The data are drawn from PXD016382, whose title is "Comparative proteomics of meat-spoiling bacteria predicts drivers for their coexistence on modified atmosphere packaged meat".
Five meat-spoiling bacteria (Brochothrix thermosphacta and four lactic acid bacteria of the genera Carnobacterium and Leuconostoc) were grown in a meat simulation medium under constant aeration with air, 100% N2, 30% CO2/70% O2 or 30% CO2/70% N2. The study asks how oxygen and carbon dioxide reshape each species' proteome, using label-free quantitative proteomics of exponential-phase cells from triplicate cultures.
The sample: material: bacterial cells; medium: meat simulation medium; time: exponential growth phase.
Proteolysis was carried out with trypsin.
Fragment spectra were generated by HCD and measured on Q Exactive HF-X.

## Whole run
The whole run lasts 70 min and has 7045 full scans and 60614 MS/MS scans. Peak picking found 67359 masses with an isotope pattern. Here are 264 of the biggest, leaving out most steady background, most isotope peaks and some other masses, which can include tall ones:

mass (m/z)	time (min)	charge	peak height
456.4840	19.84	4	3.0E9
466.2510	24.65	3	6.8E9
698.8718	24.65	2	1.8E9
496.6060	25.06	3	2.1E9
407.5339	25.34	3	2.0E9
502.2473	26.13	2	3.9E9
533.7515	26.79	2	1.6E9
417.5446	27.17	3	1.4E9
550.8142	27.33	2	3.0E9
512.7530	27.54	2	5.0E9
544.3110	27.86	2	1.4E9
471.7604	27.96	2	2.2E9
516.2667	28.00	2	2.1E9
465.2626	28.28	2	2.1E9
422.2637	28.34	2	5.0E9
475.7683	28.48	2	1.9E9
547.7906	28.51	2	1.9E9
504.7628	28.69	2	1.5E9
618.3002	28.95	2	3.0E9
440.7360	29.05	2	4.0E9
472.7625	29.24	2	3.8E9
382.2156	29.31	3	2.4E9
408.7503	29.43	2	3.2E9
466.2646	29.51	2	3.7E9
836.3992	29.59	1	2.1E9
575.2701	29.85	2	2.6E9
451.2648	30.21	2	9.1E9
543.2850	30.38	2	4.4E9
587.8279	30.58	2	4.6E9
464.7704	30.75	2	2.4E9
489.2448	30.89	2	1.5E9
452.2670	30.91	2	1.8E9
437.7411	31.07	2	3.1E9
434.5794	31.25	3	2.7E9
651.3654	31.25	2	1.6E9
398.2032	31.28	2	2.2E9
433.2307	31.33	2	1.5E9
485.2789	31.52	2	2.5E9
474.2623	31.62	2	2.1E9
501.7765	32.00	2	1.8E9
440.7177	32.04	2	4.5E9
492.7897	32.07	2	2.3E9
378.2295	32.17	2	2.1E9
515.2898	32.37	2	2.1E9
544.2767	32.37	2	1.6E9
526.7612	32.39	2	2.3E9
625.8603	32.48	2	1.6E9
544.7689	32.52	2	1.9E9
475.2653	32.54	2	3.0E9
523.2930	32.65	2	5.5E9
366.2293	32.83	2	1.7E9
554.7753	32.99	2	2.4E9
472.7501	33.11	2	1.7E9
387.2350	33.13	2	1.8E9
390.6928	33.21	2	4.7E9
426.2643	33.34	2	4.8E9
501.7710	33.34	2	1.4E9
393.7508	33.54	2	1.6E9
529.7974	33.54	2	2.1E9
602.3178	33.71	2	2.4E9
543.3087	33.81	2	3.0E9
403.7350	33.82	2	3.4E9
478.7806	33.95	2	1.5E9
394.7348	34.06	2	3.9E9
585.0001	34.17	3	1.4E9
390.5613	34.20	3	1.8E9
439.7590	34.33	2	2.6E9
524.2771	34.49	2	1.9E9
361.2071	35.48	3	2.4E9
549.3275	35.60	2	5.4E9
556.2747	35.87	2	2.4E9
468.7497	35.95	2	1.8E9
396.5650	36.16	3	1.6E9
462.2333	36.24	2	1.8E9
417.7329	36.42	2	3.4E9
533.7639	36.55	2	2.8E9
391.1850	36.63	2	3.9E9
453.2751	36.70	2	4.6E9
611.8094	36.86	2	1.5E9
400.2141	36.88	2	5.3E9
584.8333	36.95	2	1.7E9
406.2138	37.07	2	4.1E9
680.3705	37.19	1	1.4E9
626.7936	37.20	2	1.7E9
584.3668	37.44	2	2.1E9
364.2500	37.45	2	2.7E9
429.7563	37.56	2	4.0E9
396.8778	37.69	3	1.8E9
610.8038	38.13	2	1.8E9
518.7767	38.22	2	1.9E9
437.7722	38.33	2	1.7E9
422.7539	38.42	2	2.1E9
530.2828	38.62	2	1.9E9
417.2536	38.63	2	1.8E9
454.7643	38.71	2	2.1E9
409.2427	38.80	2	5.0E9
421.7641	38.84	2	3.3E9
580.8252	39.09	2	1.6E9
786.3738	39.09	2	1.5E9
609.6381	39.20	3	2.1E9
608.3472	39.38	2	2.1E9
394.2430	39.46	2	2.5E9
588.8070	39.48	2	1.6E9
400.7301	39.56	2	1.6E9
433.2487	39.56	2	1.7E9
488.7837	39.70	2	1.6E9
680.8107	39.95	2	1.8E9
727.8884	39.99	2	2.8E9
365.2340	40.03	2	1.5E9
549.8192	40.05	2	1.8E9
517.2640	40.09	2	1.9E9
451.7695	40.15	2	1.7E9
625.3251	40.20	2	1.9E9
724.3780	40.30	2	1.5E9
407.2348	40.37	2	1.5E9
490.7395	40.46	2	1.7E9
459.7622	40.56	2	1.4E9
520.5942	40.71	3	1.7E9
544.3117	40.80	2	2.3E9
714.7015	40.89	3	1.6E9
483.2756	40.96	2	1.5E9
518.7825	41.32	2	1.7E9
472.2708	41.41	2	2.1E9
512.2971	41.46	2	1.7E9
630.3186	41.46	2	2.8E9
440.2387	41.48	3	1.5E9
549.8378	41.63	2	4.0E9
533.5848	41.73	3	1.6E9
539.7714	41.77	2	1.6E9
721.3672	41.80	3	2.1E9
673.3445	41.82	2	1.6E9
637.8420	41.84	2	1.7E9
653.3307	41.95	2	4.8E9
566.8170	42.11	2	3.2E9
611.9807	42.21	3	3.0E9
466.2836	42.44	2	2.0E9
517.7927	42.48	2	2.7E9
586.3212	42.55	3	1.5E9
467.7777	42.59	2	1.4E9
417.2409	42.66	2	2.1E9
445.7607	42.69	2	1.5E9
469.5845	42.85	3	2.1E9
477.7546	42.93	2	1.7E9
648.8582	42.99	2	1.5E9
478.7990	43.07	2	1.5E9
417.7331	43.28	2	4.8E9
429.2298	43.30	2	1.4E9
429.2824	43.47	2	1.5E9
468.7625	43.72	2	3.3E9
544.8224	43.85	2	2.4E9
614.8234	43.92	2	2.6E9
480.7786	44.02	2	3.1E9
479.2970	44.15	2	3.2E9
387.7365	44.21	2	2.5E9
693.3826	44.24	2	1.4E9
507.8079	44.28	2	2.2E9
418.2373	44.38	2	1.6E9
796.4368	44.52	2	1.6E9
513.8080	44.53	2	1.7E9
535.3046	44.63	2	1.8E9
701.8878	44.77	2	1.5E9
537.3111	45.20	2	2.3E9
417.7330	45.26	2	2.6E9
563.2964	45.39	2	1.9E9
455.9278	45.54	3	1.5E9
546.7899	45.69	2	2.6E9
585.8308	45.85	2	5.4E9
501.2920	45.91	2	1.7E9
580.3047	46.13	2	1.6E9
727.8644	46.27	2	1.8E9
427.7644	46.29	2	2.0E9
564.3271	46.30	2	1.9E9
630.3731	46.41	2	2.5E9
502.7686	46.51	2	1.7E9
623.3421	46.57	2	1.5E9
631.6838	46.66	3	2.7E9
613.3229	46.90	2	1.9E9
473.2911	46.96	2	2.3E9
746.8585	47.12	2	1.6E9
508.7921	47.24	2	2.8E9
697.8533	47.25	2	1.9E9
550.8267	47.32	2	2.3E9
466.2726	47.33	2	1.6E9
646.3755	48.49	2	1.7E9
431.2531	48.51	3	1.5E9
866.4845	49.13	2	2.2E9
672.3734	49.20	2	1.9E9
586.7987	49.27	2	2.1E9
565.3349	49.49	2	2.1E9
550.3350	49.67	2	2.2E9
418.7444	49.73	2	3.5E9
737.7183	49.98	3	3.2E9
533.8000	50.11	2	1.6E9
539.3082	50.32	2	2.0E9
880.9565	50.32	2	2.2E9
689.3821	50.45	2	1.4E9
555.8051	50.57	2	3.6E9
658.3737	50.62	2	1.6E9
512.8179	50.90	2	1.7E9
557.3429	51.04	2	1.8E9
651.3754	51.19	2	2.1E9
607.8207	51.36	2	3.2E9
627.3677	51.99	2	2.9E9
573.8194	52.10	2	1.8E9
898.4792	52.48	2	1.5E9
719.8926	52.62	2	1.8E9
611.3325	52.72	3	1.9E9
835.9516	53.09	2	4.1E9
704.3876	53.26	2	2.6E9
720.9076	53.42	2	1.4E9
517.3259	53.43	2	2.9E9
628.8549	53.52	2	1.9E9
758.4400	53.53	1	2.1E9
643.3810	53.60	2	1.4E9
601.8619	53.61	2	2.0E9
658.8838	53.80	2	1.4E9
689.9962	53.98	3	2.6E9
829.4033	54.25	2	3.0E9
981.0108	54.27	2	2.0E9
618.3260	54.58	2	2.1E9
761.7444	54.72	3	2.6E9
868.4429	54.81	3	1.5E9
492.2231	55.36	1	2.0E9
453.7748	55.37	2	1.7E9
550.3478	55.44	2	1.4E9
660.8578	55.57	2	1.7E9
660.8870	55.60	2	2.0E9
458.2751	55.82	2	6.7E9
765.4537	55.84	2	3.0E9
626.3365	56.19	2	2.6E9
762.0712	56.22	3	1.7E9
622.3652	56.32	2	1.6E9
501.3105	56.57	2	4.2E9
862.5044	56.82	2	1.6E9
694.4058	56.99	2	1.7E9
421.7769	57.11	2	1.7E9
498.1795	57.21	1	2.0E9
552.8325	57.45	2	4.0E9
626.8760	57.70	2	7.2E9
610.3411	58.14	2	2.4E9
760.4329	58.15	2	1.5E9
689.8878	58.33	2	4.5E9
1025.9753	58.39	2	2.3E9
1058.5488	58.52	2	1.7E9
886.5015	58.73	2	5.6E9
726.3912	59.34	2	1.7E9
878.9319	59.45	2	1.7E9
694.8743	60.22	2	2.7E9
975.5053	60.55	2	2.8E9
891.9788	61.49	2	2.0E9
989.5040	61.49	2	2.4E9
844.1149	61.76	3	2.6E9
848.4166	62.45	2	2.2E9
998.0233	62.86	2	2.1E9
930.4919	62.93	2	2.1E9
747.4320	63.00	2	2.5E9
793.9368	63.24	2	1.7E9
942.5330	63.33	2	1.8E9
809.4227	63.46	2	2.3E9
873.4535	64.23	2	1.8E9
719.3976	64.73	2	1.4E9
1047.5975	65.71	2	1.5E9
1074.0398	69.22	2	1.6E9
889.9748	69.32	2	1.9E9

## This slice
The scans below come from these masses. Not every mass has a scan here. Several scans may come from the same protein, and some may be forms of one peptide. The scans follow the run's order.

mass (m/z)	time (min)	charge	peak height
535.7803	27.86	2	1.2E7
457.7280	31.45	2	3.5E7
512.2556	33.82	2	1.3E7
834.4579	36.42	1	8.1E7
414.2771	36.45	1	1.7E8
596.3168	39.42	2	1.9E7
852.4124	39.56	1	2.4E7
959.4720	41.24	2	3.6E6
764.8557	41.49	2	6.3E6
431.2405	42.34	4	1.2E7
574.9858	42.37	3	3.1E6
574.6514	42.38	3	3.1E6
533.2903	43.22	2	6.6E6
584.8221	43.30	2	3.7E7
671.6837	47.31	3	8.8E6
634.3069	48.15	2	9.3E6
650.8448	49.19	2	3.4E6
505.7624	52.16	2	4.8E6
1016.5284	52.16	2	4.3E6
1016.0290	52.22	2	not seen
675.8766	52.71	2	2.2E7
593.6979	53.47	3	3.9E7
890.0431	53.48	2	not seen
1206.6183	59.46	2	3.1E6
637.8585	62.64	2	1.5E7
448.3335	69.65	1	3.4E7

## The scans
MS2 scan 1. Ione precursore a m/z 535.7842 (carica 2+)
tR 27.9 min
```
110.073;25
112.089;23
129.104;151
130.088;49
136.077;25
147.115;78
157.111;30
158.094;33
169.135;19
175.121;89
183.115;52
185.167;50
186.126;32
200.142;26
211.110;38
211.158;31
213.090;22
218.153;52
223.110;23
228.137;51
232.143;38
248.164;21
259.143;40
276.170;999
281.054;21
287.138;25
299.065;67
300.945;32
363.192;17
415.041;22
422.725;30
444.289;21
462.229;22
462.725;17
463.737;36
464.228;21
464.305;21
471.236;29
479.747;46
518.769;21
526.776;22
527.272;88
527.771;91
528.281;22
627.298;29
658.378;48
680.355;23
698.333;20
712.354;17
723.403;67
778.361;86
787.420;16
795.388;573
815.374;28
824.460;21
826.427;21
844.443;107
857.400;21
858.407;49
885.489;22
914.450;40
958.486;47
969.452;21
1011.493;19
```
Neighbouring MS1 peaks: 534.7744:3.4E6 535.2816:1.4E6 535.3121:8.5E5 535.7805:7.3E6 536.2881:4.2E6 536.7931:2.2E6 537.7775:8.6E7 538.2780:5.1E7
Labelled peaks: 175.121 (y1), 276.170 (y2), 815.374 (y6), 914.450 (y7), 680.355 (b5), 795.388 (b6), 157.111 (y1-H2O), 158.094 (y1-NH3), 259.143 (y2-NH3), 778.361 (b6-NH3), 526.776 (p-H2O++), 527.272 (p-NH3++), 112.089 (imm R-NH3), 136.077 (imm Y), 527.771 (p-NH3++ M+1)
Top hit: RVFYNDTR (0.90)
Probably mixed in: LNGEGHFVAK/2 at m/z 536.29, with 147.115 (y1), 218.153 (y2), 228.137 (b2), 658.378 (y6), 787.420 (y7), 844.443 (y8), 958.486 (y9)

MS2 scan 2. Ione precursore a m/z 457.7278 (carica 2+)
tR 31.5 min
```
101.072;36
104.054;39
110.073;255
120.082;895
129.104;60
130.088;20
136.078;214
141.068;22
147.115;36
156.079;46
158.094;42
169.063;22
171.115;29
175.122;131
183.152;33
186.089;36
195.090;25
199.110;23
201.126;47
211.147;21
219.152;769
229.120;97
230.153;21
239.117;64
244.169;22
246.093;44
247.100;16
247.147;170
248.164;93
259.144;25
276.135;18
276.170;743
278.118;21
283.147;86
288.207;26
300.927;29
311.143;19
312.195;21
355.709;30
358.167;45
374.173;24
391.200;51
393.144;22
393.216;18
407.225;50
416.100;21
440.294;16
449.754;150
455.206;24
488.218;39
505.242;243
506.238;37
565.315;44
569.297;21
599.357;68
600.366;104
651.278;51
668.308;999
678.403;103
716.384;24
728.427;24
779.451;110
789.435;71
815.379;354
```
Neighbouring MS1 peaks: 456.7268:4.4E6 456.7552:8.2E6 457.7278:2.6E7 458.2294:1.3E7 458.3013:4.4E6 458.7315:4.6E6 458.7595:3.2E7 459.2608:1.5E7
Against scan 1, the neutral mass is about 156.11 Da lighter. Shared peaks include that scan's y1, y2 and y6.
Labelled peaks: 175.122 (y1), 276.170 (y2), 391.200 (y3), 505.242 (y4), 668.308 (y5), 815.379 (y6), 247.147 (b2), 158.094 (y1-NH3), 259.144 (y2-NH3), 374.173 (y3-NH3), 488.218 (y4-NH3), 651.278 (y5-NH3), 219.152 (a2), 278.118 (YN internal), 283.147 (FY-CO internal), 311.143 (FY internal), 393.144 (YND internal), 120.082 (imm F), 136.078 (imm Y)
Top hit: VFYNDTR (0.99)

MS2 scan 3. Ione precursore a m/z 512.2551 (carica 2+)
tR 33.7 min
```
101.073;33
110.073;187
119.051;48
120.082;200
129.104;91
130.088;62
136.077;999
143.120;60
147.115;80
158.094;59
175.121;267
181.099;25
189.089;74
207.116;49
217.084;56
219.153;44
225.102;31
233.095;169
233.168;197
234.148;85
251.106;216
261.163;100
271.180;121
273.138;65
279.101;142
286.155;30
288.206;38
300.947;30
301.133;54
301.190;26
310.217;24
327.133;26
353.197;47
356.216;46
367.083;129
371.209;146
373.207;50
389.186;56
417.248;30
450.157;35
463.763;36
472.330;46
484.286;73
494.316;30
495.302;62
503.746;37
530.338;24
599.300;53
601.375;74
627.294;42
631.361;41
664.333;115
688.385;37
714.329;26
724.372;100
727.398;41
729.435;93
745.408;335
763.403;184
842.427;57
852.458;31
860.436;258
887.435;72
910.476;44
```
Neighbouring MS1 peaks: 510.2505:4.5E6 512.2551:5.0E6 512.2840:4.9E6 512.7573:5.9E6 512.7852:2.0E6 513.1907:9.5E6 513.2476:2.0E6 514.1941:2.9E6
Labelled peaks: 147.115 (y1), 234.148 (y2), 371.209 (y3), 631.361 (y5), 688.385 (y6), 745.408 (y7), 373.207 (y7++), 860.436 (y8), 279.101 (b2), 129.104 (y1-H2O), 130.088 (y1-NH3), 353.197 (y3-H2O), 727.398 (y7-H2O), 842.427 (y8-H2O), 251.106 (a2), 503.746 (p-NH3++), 225.102 (HS internal), 233.168 (FL-CO internal), 261.163 (FL internal), 110.073 (imm H), 120.082 (imm F), 136.077 (imm Y)
Top hit: YDGGFLHSK (0.99)

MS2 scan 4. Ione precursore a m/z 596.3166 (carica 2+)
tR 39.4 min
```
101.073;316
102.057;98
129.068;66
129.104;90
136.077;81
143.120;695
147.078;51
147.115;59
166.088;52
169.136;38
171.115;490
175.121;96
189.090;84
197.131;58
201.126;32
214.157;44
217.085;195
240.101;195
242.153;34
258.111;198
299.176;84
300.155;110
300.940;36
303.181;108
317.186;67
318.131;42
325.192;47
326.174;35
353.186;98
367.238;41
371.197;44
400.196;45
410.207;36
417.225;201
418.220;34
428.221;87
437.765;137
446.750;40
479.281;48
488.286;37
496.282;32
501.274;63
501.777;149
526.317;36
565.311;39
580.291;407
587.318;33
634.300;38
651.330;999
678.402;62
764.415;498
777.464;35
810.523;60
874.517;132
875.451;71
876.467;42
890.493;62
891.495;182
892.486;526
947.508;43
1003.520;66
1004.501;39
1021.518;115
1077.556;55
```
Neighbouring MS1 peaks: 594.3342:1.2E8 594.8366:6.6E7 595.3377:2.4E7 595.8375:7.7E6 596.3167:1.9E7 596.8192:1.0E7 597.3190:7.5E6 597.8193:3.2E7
Labelled peaks: 175.121 (y1), 303.181 (y2), 417.225 (y3), 580.291 (y4), 651.330 (y5), 764.415 (y6), 1021.518 (y8), 171.115 (b2), 428.221 (b4), 400.196 (y3-NH3), 634.300 (y5-NH3), 875.451 (y7-NH3), 1004.501 (y8-NH3), 410.207 (b4-H2O), 143.120 (a2), 587.318 (p-H2O++), 214.157 (QI-CO internal), 240.101 (EQ-H2O internal), 242.153 (QI internal), 258.111 (EQ internal), 353.186 (LEQ-H2O internal), 371.197 (LEQ internal), 101.073 (imm Q), 102.057 (imm E), 136.077 (imm Y)
Top hit: GLEQIAYNQR (0.99)

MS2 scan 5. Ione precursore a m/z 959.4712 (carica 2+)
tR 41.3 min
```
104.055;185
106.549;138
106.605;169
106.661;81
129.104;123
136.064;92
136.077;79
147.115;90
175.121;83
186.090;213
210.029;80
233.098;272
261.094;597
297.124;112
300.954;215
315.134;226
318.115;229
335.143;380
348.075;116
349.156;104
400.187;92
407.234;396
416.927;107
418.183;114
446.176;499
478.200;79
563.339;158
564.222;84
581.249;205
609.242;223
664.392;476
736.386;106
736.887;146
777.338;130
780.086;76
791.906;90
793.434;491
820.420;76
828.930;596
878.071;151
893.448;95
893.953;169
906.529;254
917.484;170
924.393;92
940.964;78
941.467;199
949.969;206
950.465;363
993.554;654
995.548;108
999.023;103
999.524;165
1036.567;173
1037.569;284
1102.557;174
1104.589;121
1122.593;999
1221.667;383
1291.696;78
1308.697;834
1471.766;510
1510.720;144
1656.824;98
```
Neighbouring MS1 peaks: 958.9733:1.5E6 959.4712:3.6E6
Labelled peaks: 147.115 (y1), 407.234 (y3), 563.339 (y4), 664.392 (y5), 793.434 (y6), 993.554 (y8), 1122.593 (y9), 1221.667 (y10), 1308.697 (y11), 1471.766 (y12), 736.386 (y12++), 828.930 (y14++), 893.448 (y15++), 261.094 (b2), 318.115 (b3), 446.176 (b4), 609.242 (b5), 924.393 (b8), 1510.720 (b13), 129.104 (y1-H2O), 1104.589 (y9-H2O), 791.906 (y13-NH3++), 820.420 (y14-NH3++), 777.338 (b7-H2O), 233.098 (a2), 418.183 (a4), 581.249 (a5), 949.969 (p-H2O++), 950.465 (p-NH3++), 186.090 (GQ internal), 297.124 (EGQ-H2O internal), 315.134 (EGQ internal), 349.156 (GQY internal), 478.200 (EGQY internal), 104.055 (imm M), 136.077 (imm Y), 736.887 (y12++ M+1), 893.953 (y15++ M+1)
Top hit: MEGQYSVESIETRPYK via the M+1 peak (0.99)

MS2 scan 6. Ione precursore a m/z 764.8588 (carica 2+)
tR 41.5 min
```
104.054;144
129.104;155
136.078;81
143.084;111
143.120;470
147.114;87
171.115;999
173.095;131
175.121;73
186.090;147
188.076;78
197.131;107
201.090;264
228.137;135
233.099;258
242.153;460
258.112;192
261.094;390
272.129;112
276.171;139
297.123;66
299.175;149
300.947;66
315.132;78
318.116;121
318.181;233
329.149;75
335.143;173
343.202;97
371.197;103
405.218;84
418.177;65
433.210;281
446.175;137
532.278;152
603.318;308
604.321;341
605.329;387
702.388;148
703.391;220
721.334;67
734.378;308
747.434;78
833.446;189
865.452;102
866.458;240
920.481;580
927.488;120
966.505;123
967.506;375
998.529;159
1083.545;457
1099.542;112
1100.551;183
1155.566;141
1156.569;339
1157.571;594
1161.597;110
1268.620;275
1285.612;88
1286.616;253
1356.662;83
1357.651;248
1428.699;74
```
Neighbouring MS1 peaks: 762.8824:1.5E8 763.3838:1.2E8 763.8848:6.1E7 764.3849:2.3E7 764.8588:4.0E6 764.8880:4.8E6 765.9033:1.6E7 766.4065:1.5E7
Labelled peaks: 175.121 (y1), 276.171 (y2), 405.218 (y3), 605.329 (y5), 734.378 (y6), 833.446 (y7), 920.481 (y8), 1083.545 (y9), 1268.620 (y11), 261.094 (b2), 318.116 (b3), 446.175 (b4), 233.099 (a2), 297.123 (EGQ-H2O internal), 315.132 (EGQ internal), 104.054 (imm M), 136.078 (imm Y)
Top hit: MEGQYSVESIETR (0.99)

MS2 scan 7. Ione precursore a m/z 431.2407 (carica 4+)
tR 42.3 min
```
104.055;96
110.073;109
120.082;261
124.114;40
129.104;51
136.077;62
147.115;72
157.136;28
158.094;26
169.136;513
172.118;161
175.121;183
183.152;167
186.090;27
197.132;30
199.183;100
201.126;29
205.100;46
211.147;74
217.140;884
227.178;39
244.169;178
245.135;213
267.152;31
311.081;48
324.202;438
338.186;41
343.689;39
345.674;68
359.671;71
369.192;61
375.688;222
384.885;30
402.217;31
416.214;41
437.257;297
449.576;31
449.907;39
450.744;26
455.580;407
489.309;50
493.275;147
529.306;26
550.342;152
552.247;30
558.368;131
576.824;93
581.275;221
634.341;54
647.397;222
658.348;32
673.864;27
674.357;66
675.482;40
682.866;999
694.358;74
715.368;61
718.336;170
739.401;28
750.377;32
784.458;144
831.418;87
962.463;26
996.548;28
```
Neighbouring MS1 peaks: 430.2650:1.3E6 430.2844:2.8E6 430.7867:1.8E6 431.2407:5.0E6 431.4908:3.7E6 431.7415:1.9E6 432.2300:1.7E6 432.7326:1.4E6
Labelled peaks: 175.121 (y1), 338.186 (y2), 437.257 (y3), 550.342 (y4), 647.397 (y5), 324.202 (y5++), 784.458 (y6), 996.548 (y8), 576.824 (y9++), 384.885 (y9+++), 634.341 (y10++), 682.866 (y11++), 455.580 (y11+++), 493.275 (y12+++), 245.135 (b2), 158.094 (y1-NH3), 673.864 (y11-H2O++), 674.357 (y11-NH3++), 217.140 (a2), 183.152 (IP-CO internal), 211.147 (IP internal), 369.192 (PDR internal), 581.275 (PDRPD internal), 718.336 (PDRPDH internal), 104.055 (imm M), 110.073 (imm H), 136.077 (imm Y)
Top hit: LMIPDRPDHPIVYR (0.99)

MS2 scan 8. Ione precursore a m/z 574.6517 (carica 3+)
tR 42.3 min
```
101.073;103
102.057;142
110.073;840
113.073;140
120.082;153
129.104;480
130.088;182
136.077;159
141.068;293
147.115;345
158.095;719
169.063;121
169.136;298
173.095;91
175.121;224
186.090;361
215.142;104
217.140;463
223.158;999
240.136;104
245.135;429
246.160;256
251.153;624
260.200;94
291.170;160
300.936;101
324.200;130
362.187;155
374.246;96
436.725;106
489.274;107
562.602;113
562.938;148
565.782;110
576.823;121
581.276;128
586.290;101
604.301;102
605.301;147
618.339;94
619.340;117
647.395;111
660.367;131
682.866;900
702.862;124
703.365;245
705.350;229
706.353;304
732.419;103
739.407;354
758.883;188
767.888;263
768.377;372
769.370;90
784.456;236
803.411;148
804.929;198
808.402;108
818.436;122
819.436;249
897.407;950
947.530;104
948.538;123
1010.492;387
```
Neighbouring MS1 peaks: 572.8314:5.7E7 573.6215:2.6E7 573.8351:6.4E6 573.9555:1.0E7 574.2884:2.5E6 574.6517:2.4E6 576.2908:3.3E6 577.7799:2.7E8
The same neutral mass as scan 7, in a different charge state and at about the same time. The peaks in common include scan 7's b2, y1, y5, y5++, y6, y9++ and y11++.
Labelled peaks: 175.121 (y1), 647.395 (y5), 324.200 (y5++), 784.456 (y6), 576.823 (y9++), 682.866 (y11++), 739.407 (y12++), 804.929 (y13++), 245.135 (b2), 158.095 (y1-NH3), 217.140 (a2), 581.276 (PDRPD internal), 110.073 (imm H), 136.077 (imm Y)
Top hit: LMIPDRPDHPIVYR (0.99)
Probably mixed in: NAEDDVQKLTDDNIK/3 at m/z 573.29, with 147.115 (y1), 186.090 (b2), 260.200 (y2), 374.246 (y3), 489.274 (y4), 604.301 (y5), 705.350 (y6), 818.436 (y7)

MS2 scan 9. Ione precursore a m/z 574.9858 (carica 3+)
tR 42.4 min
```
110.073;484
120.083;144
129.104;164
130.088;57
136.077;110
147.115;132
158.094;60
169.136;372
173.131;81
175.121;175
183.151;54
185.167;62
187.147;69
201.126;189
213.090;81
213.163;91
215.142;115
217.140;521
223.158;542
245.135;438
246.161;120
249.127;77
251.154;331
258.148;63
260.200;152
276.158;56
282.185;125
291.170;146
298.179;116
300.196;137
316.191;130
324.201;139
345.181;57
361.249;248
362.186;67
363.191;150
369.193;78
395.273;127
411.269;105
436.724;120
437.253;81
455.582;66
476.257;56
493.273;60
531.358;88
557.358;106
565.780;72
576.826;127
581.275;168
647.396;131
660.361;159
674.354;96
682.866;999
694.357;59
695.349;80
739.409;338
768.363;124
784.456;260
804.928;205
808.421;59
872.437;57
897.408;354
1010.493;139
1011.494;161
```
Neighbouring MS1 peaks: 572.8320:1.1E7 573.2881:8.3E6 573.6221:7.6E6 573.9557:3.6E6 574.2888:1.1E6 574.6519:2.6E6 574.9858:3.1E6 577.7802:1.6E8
Labelled peaks: 175.121 (y1), 437.253 (y3), 647.396 (y5), 324.201 (y5++), 784.456 (y6), 576.826 (y9++), 682.866 (y11++), 455.582 (y11+++), 739.409 (y12++), 493.273 (y12+++), 804.928 (y13++), 245.135 (b2), 158.094 (y1-NH3), 674.354 (y11-NH3++), 217.140 (a2), 369.193 (PDR internal), 581.275 (PDRPD internal), 110.073 (imm H), 136.077 (imm Y)
Top hit: LMIPDRPDHPIVYR via the M+1 peak (0.99)

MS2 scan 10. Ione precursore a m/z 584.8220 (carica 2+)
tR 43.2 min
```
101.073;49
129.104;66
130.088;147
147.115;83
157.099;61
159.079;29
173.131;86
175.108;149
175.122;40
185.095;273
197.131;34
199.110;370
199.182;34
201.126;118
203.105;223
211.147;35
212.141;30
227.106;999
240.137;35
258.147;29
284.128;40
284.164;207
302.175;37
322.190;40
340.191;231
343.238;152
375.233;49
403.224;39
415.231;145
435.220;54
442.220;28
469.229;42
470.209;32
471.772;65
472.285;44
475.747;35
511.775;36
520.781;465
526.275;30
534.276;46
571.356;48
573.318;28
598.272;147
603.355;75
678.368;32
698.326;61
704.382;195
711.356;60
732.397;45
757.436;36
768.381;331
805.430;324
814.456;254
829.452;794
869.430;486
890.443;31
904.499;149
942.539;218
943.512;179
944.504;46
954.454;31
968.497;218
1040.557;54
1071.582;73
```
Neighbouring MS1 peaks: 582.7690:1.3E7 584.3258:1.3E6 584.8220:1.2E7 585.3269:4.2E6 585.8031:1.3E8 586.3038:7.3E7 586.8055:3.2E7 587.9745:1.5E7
Labelled peaks: 175.122 (y1), 603.355 (y5), 732.397 (y6), 829.452 (y7), 415.231 (y7++), 942.539 (y8), 471.772 (y8++), 1071.582 (y9), 227.106 (b2), 340.191 (b3), 199.110 (a2)
Top hit: PELPEVETVR (0.99)
Probably mixed in: GAPEGWVEPVK/2 at m/z 584.81, with 147.115 (y1), 343.238 (y3), 472.285 (y4), 571.356 (y5), 598.272 (b6), 757.436 (y6), 814.456 (y7), 1040.557 (y9)

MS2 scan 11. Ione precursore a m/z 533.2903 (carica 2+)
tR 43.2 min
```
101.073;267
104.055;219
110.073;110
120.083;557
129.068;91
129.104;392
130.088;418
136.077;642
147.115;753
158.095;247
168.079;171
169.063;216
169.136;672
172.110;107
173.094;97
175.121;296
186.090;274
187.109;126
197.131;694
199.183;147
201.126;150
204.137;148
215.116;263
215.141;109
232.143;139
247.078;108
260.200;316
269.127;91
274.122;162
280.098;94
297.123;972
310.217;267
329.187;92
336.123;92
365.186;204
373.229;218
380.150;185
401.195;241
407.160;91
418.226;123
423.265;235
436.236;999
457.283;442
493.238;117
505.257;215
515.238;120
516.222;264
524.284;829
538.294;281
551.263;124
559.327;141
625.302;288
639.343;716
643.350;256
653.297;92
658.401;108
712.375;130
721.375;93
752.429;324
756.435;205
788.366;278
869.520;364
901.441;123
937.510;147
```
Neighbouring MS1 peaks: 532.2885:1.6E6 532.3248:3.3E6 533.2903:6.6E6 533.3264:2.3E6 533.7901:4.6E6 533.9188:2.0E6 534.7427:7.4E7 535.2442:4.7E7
Labelled peaks: 147.115 (y1), 260.200 (y2), 423.265 (y3), 538.294 (y4), 639.343 (y5), 752.429 (y6), 937.510 (y8), 186.090 (b2), 129.104 (y1-H2O), 130.088 (y1-NH3), 168.079 (b2-H2O), 169.063 (b2-NH3), 297.123 (b3-NH3), 625.302 (b6-H2O), 788.366 (b7-H2O), 101.073 (a1), 158.095 (a2), 524.284 (p-H2O++), 197.131 (LT-H2O internal), 215.141 (LT internal), 380.150 (TDY internal), 493.238 (LTDY internal), 136.077 (imm Y)
Top hit: QGQLTDYIK (0.99)

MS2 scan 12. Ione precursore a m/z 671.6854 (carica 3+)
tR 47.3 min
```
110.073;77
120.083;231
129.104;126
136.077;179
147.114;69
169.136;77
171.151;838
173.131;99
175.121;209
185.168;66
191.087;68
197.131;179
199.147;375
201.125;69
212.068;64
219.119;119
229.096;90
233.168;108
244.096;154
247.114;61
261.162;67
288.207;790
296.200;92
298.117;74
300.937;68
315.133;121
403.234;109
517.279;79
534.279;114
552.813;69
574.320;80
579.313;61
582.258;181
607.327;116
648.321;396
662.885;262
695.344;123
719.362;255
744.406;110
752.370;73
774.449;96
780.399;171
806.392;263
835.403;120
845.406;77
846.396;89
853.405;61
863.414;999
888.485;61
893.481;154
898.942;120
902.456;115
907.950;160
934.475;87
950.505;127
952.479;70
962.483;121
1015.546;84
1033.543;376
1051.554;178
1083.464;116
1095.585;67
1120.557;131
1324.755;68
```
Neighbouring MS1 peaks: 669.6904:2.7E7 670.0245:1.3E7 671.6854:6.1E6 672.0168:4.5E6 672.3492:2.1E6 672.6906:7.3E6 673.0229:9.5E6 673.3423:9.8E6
Labelled peaks: 175.121 (y1), 288.207 (y2), 403.234 (y3), 534.279 (y4), 648.321 (y5), 719.362 (y6), 806.392 (y7), 863.414 (y8), 962.483 (y9), 1120.557 (y11), 907.950 (y17++), 199.147 (b2), 780.399 (b7), 893.481 (b8), 950.505 (b9), 1051.554 (b10), 845.406 (y8-H2O), 846.396 (y8-NH3), 898.942 (y17-H2O++), 1033.543 (b10-H2O), 517.279 (b10-H2O++), 171.151 (a2), 173.131 (SI-CO internal), 201.125 (SI internal), 110.073 (imm H)
Top hit: VVSIDHEIGTVGSANMDIR (0.99)

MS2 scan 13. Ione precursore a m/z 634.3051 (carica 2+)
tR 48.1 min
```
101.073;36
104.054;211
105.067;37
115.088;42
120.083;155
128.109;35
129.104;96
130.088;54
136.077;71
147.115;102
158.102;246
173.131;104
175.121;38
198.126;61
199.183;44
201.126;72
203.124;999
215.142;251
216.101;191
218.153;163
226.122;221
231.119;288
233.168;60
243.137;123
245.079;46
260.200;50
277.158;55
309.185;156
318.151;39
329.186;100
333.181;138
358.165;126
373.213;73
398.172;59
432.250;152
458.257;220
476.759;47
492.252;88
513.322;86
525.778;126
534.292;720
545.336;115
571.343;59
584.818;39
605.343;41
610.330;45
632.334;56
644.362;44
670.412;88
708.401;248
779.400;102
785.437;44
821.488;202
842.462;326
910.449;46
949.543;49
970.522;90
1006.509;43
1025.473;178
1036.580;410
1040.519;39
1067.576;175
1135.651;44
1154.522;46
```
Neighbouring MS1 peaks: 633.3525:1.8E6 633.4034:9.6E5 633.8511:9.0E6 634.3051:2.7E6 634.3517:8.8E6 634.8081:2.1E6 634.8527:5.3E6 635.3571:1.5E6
Labelled peaks: 147.115 (y1), 260.200 (y2), 632.334 (y5), 779.400 (y6), 910.449 (y7), 1025.473 (y8), 1154.522 (y9), 243.137 (b2), 358.165 (b3), 129.104 (y1-H2O), 130.088 (y1-NH3), 215.142 (a2), 101.073 (imm Q), 104.054 (imm M), 120.083 (imm F)
Top hit: LEDMFEQDIK (0.99)

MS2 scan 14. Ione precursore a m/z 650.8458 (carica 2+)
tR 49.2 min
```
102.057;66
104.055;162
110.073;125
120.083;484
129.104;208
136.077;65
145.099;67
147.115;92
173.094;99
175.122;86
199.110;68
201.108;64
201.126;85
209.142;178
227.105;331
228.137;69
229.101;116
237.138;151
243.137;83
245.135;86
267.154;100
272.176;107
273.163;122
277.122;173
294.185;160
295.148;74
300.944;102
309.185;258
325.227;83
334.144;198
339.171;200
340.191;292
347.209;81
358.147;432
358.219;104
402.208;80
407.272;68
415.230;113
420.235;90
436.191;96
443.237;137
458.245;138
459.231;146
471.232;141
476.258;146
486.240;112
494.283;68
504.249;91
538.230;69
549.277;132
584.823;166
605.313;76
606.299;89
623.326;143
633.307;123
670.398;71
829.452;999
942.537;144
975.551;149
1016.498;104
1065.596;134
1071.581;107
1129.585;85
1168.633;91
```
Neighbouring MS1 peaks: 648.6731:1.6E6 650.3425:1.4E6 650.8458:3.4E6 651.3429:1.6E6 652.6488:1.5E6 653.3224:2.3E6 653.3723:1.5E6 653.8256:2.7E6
Labelled peaks: 175.122 (y1), 829.452 (y7), 415.230 (y7++), 942.537 (y8), 1071.581 (y9), 1168.633 (y10), 584.823 (y10++), 229.101 (b2), 358.147 (b3), 471.232 (b4), 201.108 (a2), 443.237 (a4), 340.191 (PEL internal), 102.057 (imm E), 104.055 (imm M)
Top hit: MPELPEVETVR via the M+1 peak (0.99)

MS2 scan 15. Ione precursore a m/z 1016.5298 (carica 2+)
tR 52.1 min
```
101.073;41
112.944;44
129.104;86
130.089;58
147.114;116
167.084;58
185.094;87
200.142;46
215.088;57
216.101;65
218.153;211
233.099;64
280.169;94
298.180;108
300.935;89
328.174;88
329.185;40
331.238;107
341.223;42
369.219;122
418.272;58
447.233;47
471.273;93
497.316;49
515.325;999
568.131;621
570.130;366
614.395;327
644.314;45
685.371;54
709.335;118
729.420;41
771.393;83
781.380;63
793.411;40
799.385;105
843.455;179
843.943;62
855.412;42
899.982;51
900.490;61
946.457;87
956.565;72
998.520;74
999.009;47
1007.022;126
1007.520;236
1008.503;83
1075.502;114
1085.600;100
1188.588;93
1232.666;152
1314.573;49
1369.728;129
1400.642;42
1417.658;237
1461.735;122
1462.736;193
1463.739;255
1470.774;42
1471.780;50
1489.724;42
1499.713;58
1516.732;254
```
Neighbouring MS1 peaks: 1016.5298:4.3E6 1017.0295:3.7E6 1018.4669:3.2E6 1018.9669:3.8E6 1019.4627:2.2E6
Labelled peaks: 147.114 (y1), 218.153 (y2), 331.238 (y3), 418.272 (y4), 515.325 (y5), 614.395 (y6), 729.420 (y7), 1085.600 (y10), 1232.666 (y11), 1369.728 (y12), 685.371 (y12++), 1470.774 (y13), 899.982 (y16++), 233.099 (b2), 447.233 (b4), 799.385 (b7), 946.457 (b8), 1075.502 (b9), 1188.588 (b10), 1417.658 (b12), 709.335 (b12++), 1516.732 (b13), 129.104 (y1-H2O), 130.089 (y1-NH3), 200.142 (y2-H2O), 497.316 (y5-H2O), 215.088 (b2-H2O), 328.174 (b3-H2O), 644.314 (b6-H2O), 781.380 (b7-H2O), 1400.642 (b12-NH3), 1499.713 (b13-NH3), 771.393 (a7), 1007.022 (p-H2O++), 1007.520 (p-NH3++), 167.084 (PS-H2O internal), 185.094 (PS internal), 216.101 (TN internal), 280.169 (PSL-H2O internal), 298.180 (PSL internal), 329.185 (LTN internal), 369.219 (PSLA internal), 900.490 (y16++ M+1), 1471.780 (y13 M+1)
Top hit: MTLTNTHFEINDVPSLAK via the M+1 peak (0.99)

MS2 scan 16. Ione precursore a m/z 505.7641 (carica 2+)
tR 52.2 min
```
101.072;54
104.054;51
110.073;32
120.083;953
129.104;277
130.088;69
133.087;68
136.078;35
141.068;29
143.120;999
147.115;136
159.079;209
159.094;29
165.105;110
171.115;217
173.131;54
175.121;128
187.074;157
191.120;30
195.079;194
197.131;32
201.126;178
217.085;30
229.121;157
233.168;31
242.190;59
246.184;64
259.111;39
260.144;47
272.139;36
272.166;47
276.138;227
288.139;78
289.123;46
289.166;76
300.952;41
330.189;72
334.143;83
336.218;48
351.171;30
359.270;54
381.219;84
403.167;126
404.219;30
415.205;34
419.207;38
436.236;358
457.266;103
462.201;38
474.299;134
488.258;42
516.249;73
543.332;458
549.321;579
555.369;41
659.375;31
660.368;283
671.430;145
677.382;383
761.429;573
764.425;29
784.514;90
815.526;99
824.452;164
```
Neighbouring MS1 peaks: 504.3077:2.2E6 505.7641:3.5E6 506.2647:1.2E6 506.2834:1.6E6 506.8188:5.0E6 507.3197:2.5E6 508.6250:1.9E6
Labelled peaks: 175.121 (y1), 289.166 (y2), 436.236 (y3), 549.321 (y4), 677.382 (y5), 824.452 (y6), 187.074 (b2), 334.143 (b3), 462.201 (b4), 272.139 (y2-NH3), 419.207 (y3-NH3), 404.219 (y6-NH3++), 159.079 (a2), 101.072 (imm Q), 120.083 (imm F)
Top hit: DAFQIFNR (0.99)

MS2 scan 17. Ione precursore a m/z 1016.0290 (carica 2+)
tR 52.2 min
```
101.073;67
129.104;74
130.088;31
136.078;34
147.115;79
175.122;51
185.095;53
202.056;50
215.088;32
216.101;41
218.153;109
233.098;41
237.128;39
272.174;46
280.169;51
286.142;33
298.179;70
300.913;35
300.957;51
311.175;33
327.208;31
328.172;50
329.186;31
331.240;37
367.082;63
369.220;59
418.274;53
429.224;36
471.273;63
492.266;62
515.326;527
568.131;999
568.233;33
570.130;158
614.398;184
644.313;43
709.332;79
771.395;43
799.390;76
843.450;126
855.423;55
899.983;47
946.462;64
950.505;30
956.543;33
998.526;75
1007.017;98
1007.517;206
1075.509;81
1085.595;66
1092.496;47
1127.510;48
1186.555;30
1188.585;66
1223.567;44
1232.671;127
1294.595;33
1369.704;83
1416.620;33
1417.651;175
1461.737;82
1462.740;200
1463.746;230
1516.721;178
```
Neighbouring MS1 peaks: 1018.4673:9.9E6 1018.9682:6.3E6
Labelled peaks: 147.115 (y1), 218.153 (y2), 331.240 (y3), 418.274 (y4), 515.326 (y5), 614.398 (y6), 843.450 (y8), 956.543 (y9), 1085.595 (y10), 1232.671 (y11), 1369.704 (y12), 899.983 (y16++), 950.505 (y17++), 233.098 (b2), 799.390 (b7), 946.462 (b8), 1075.509 (b9), 1188.585 (b10), 1417.651 (b12), 709.332 (b12++), 1516.721 (b13), 129.104 (y1-H2O), 130.088 (y1-NH3), 215.088 (b2-H2O), 328.172 (b3-H2O), 429.224 (b4-H2O), 644.313 (b6-H2O), 771.395 (a7), 1007.017 (p-H2O++), 1007.517 (p-NH3++), 185.095 (PS internal), 216.101 (TN internal), 280.169 (PSL-H2O internal), 298.179 (PSL internal), 311.175 (LTN-H2O internal), 329.186 (LTN internal), 369.220 (PSLA internal)
Top hit: MTLTNTHFEINDVPSLAK (0.99)

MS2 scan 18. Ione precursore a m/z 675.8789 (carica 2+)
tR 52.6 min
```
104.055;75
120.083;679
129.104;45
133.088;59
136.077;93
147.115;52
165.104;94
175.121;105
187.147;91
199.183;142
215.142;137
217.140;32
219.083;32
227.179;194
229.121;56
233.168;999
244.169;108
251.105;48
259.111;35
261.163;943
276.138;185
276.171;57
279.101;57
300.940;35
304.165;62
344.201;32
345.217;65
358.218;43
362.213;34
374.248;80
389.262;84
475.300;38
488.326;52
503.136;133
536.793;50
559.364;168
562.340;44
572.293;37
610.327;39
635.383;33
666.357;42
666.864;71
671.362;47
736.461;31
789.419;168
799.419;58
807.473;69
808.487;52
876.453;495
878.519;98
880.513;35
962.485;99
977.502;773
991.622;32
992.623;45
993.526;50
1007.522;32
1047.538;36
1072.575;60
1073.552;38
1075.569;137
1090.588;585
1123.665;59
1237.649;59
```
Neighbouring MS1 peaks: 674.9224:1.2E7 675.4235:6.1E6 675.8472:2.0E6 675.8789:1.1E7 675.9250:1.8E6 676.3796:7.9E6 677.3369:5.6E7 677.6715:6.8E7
Labelled peaks: 175.121 (y1), 276.171 (y2), 488.326 (y4), 559.364 (y5), 789.419 (y7), 876.453 (y8), 977.502 (y9), 1090.588 (y10), 1237.649 (y11), 261.163 (b2), 374.248 (b3), 475.300 (b4), 1072.575 (y10-H2O), 1073.552 (y10-NH3), 536.793 (y10-H2O++), 610.327 (y11-H2O++), 233.168 (a2), 666.864 (p-H2O++), 187.147 (LT-CO internal), 215.142 (LT internal), 344.201 (FLT-H2O internal), 362.213 (FLT internal), 120.083 (imm F)
Top hit: LFLTSDDAVLTR (0.99)

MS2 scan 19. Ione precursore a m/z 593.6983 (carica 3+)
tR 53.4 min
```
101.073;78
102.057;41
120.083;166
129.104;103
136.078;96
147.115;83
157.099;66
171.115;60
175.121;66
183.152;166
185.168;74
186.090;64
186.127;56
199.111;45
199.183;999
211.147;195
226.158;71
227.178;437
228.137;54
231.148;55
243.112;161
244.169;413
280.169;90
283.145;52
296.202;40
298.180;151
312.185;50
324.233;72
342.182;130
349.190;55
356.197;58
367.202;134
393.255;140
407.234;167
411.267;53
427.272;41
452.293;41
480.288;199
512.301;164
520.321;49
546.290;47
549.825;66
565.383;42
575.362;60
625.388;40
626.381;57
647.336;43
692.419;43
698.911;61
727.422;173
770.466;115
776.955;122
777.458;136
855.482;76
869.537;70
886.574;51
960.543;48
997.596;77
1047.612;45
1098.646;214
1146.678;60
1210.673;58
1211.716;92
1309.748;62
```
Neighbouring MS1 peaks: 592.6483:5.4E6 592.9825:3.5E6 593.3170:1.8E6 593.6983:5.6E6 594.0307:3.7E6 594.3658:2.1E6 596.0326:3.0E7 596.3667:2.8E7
Labelled peaks: 147.115 (y1), 244.169 (y2), 407.234 (y3), 520.321 (y4), 770.466 (y6), 869.537 (y7), 997.596 (y8), 1098.646 (y9), 549.825 (y9++), 698.911 (y12++), 727.422 (y13++), 776.955 (y14++), 227.178 (b2), 1146.678 (b11), 129.104 (y1-H2O), 226.158 (y2-H2O), 199.183 (a2), 157.099 (VG internal), 186.090 (GQ internal), 228.137 (QV internal), 243.112 (GGQ internal), 342.182 (VGGQ internal), 356.197 (GGQI internal), 101.073 (imm Q), 136.078 (imm Y), 777.458 (y14++ M+1)
Top hit: LIVGGQITQVHLLYPK (0.99)

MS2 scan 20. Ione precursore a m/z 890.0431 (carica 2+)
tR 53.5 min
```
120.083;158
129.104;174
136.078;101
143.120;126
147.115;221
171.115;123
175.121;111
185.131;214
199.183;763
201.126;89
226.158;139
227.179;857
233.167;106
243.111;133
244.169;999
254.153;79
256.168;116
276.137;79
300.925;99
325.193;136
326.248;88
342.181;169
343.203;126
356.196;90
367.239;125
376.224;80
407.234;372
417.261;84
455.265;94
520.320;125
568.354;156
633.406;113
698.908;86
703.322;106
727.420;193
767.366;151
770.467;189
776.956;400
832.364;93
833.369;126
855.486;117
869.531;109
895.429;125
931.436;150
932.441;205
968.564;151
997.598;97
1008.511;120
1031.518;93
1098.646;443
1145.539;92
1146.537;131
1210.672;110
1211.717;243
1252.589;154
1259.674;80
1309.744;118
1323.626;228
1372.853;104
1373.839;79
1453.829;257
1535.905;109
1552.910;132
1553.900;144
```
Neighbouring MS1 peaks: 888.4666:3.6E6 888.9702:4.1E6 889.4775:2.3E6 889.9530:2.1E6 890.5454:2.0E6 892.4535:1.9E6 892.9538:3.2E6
The same neutral mass as scan 19, at another charge and at about the same time. Recurring here: that scan's y4, y6, y7, y8, y9, y12++, y13++ and y14++.
Labelled peaks: 147.115 (y1), 244.169 (y2), 407.234 (y3), 520.320 (y4), 633.406 (y5), 770.467 (y6), 869.531 (y7), 997.598 (y8), 1098.646 (y9), 698.908 (y12++), 1453.829 (y13), 727.420 (y13++), 1552.910 (y14), 776.956 (y14++), 227.179 (b2), 326.248 (b3), 568.354 (b6), 1372.853 (b13), 1535.905 (b14), 129.104 (y1-H2O), 226.158 (y2-H2O), 199.183 (a2), 243.111 (GGQ internal), 342.181 (VGGQ internal), 356.196 (GGQI internal), 136.078 (imm Y)
Top hit: LIVGGQITQVHLLYPK (0.99)
Probably mixed in: LAASLADELQFDETQK/2 at m/z 889.95, with 185.131 (b2), 256.168 (b3), 343.203 (b4), 376.224 (y3), 767.366 (y6), 895.429 (y7), 1008.511 (y8), 1252.589 (y10), 1323.626 (y11)

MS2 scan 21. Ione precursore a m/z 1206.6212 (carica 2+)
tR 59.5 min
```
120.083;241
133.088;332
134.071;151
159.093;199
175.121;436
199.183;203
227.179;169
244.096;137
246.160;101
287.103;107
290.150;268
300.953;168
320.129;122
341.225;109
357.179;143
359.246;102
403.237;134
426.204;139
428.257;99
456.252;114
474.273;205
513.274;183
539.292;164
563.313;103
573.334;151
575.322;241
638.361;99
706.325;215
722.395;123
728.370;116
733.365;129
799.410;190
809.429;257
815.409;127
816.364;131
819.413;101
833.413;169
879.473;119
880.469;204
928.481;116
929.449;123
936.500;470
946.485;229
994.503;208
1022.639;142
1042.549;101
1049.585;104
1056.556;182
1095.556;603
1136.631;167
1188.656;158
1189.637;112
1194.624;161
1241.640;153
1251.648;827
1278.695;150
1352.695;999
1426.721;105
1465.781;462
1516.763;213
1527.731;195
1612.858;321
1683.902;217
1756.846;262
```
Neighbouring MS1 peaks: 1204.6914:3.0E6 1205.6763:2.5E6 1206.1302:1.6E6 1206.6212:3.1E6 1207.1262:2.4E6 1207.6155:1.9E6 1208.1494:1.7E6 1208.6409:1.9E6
Labelled peaks: 175.121 (y1), 290.150 (y2), 403.237 (y3), 474.273 (y4), 575.322 (y5), 722.395 (y6), 809.429 (y7), 880.469 (y8), 994.503 (y9), 1095.556 (y10), 1194.624 (y11), 1251.648 (y12), 1352.695 (y13), 1465.781 (y14), 1612.858 (y15), 1683.902 (y16), 227.179 (b2), 341.225 (b3), 513.274 (b5), 728.370 (b7), 799.410 (b8), 946.485 (b9), 928.481 (b9-H2O), 929.449 (b9-NH3), 1042.549 (b10-NH3), 199.183 (a2), 287.103 (NGD internal), 120.083 (imm F)
Top hit: LINGDSQAFITGVTNASFTAIDR via the M+1 peak (0.90)

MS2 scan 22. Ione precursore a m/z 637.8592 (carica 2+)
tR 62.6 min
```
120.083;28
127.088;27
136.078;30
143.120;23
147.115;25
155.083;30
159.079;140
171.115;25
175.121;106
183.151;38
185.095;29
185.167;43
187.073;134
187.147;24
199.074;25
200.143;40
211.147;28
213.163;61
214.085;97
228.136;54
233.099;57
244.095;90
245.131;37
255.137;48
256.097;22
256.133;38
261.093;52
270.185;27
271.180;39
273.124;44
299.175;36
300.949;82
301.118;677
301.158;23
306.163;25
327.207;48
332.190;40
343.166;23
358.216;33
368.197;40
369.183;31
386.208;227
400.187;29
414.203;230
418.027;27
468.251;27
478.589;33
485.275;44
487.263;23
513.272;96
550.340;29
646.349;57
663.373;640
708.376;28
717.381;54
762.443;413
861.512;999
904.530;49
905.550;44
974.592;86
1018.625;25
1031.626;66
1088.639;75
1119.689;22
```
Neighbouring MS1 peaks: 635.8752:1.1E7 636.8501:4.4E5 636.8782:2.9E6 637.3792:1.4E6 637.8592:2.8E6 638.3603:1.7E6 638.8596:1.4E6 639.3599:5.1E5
Labelled peaks: 175.121 (y1), 306.163 (y2), 663.373 (y5), 762.443 (y6), 861.512 (y7), 974.592 (y8), 1031.626 (y9), 1088.639 (y10), 187.073 (b2), 244.095 (b3), 301.118 (b4), 414.203 (b5), 513.272 (b6), 646.349 (y5-NH3), 159.079 (a2), 273.124 (a4), 386.208 (a5), 485.275 (a6), 143.120 (GI-CO internal), 171.115 (GI internal), 185.167 (IV-CO internal), 213.163 (IV internal), 228.136 (GGI internal), 245.131 (PF internal), 270.185 (GIV internal), 299.175 (AGGI internal), 327.207 (GGIV internal), 358.216 (PFL internal), 120.083 (imm F)
Top hit: DAGGIVVPFLMR (0.99)

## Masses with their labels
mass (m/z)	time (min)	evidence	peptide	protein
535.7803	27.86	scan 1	RVFYNDTR	mutM
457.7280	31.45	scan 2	VFYNDTR	mutM
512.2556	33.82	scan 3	YDGGFLHSK	cls
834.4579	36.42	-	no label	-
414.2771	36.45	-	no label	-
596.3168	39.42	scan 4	GLEQIAYNQR	cls
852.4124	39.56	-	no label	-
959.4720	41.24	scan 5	MEGQYSVESIETRPYK via the M+1 peak	mutM
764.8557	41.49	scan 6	MEGQYSVESIETR	mutM
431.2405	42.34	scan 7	LMIPDRPDHPIVYR	cls
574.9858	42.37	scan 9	LMIPDRPDHPIVYR via the M+1 peak	cls
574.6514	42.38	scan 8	LMIPDRPDHPIVYR	cls
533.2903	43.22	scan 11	QGQLTDYIK	DUF975 family protein (A0A9Q3XVM5)
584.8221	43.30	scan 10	PELPEVETVR	mutM
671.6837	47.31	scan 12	VVSIDHEIGTVGSANMDIR	cls
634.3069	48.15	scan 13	LEDMFEQDIK	cls
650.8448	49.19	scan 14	MPELPEVETVR via the M+1 peak	mutM
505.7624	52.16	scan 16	DAFQIFNR	a variant or close relative of DUF975 family protein (A0A9Q3XVM5)
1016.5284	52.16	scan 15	MTLTNTHFEINDVPSLAK via the M+1 peak	mutM
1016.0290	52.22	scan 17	MTLTNTHFEINDVPSLAK	mutM
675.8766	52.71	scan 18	LFLTSDDAVLTR	cls
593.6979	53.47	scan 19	LIVGGQITQVHLLYPK	mutM
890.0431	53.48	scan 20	LIVGGQITQVHLLYPK	mutM
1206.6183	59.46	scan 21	LINGDSQAFITGVTNASFTAIDR via the M+1 peak	mutM
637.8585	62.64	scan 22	DAGGIVVPFLMR	cls
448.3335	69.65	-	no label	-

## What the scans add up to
- Scans 1, 2, 5, 6, 10, 14, 15, 17, 19, 20 and 21: 9 peptides of Formamidopyrimidine-DNA glycosylase (mutM, A0A9Q3XUE7). These scans cover residues 1-11, 17-55, 76-91, 104-111 and 116-133 of its 287 residues.
- Scans 3, 4, 7, 8, 9, 12, 13, 18 and 22: 7 peptides of Cardiolipin synthase (cls, A0A9Q3T003). These scans cover residues 75-84, 106-117, 197-208, 364-377, 396-423 and 444-453 of its 484 residues.
- Scans 11 and 16: 2 peptides of DUF975 family protein (C122C_0931, A0A9Q3XVM5) or of its close relatives.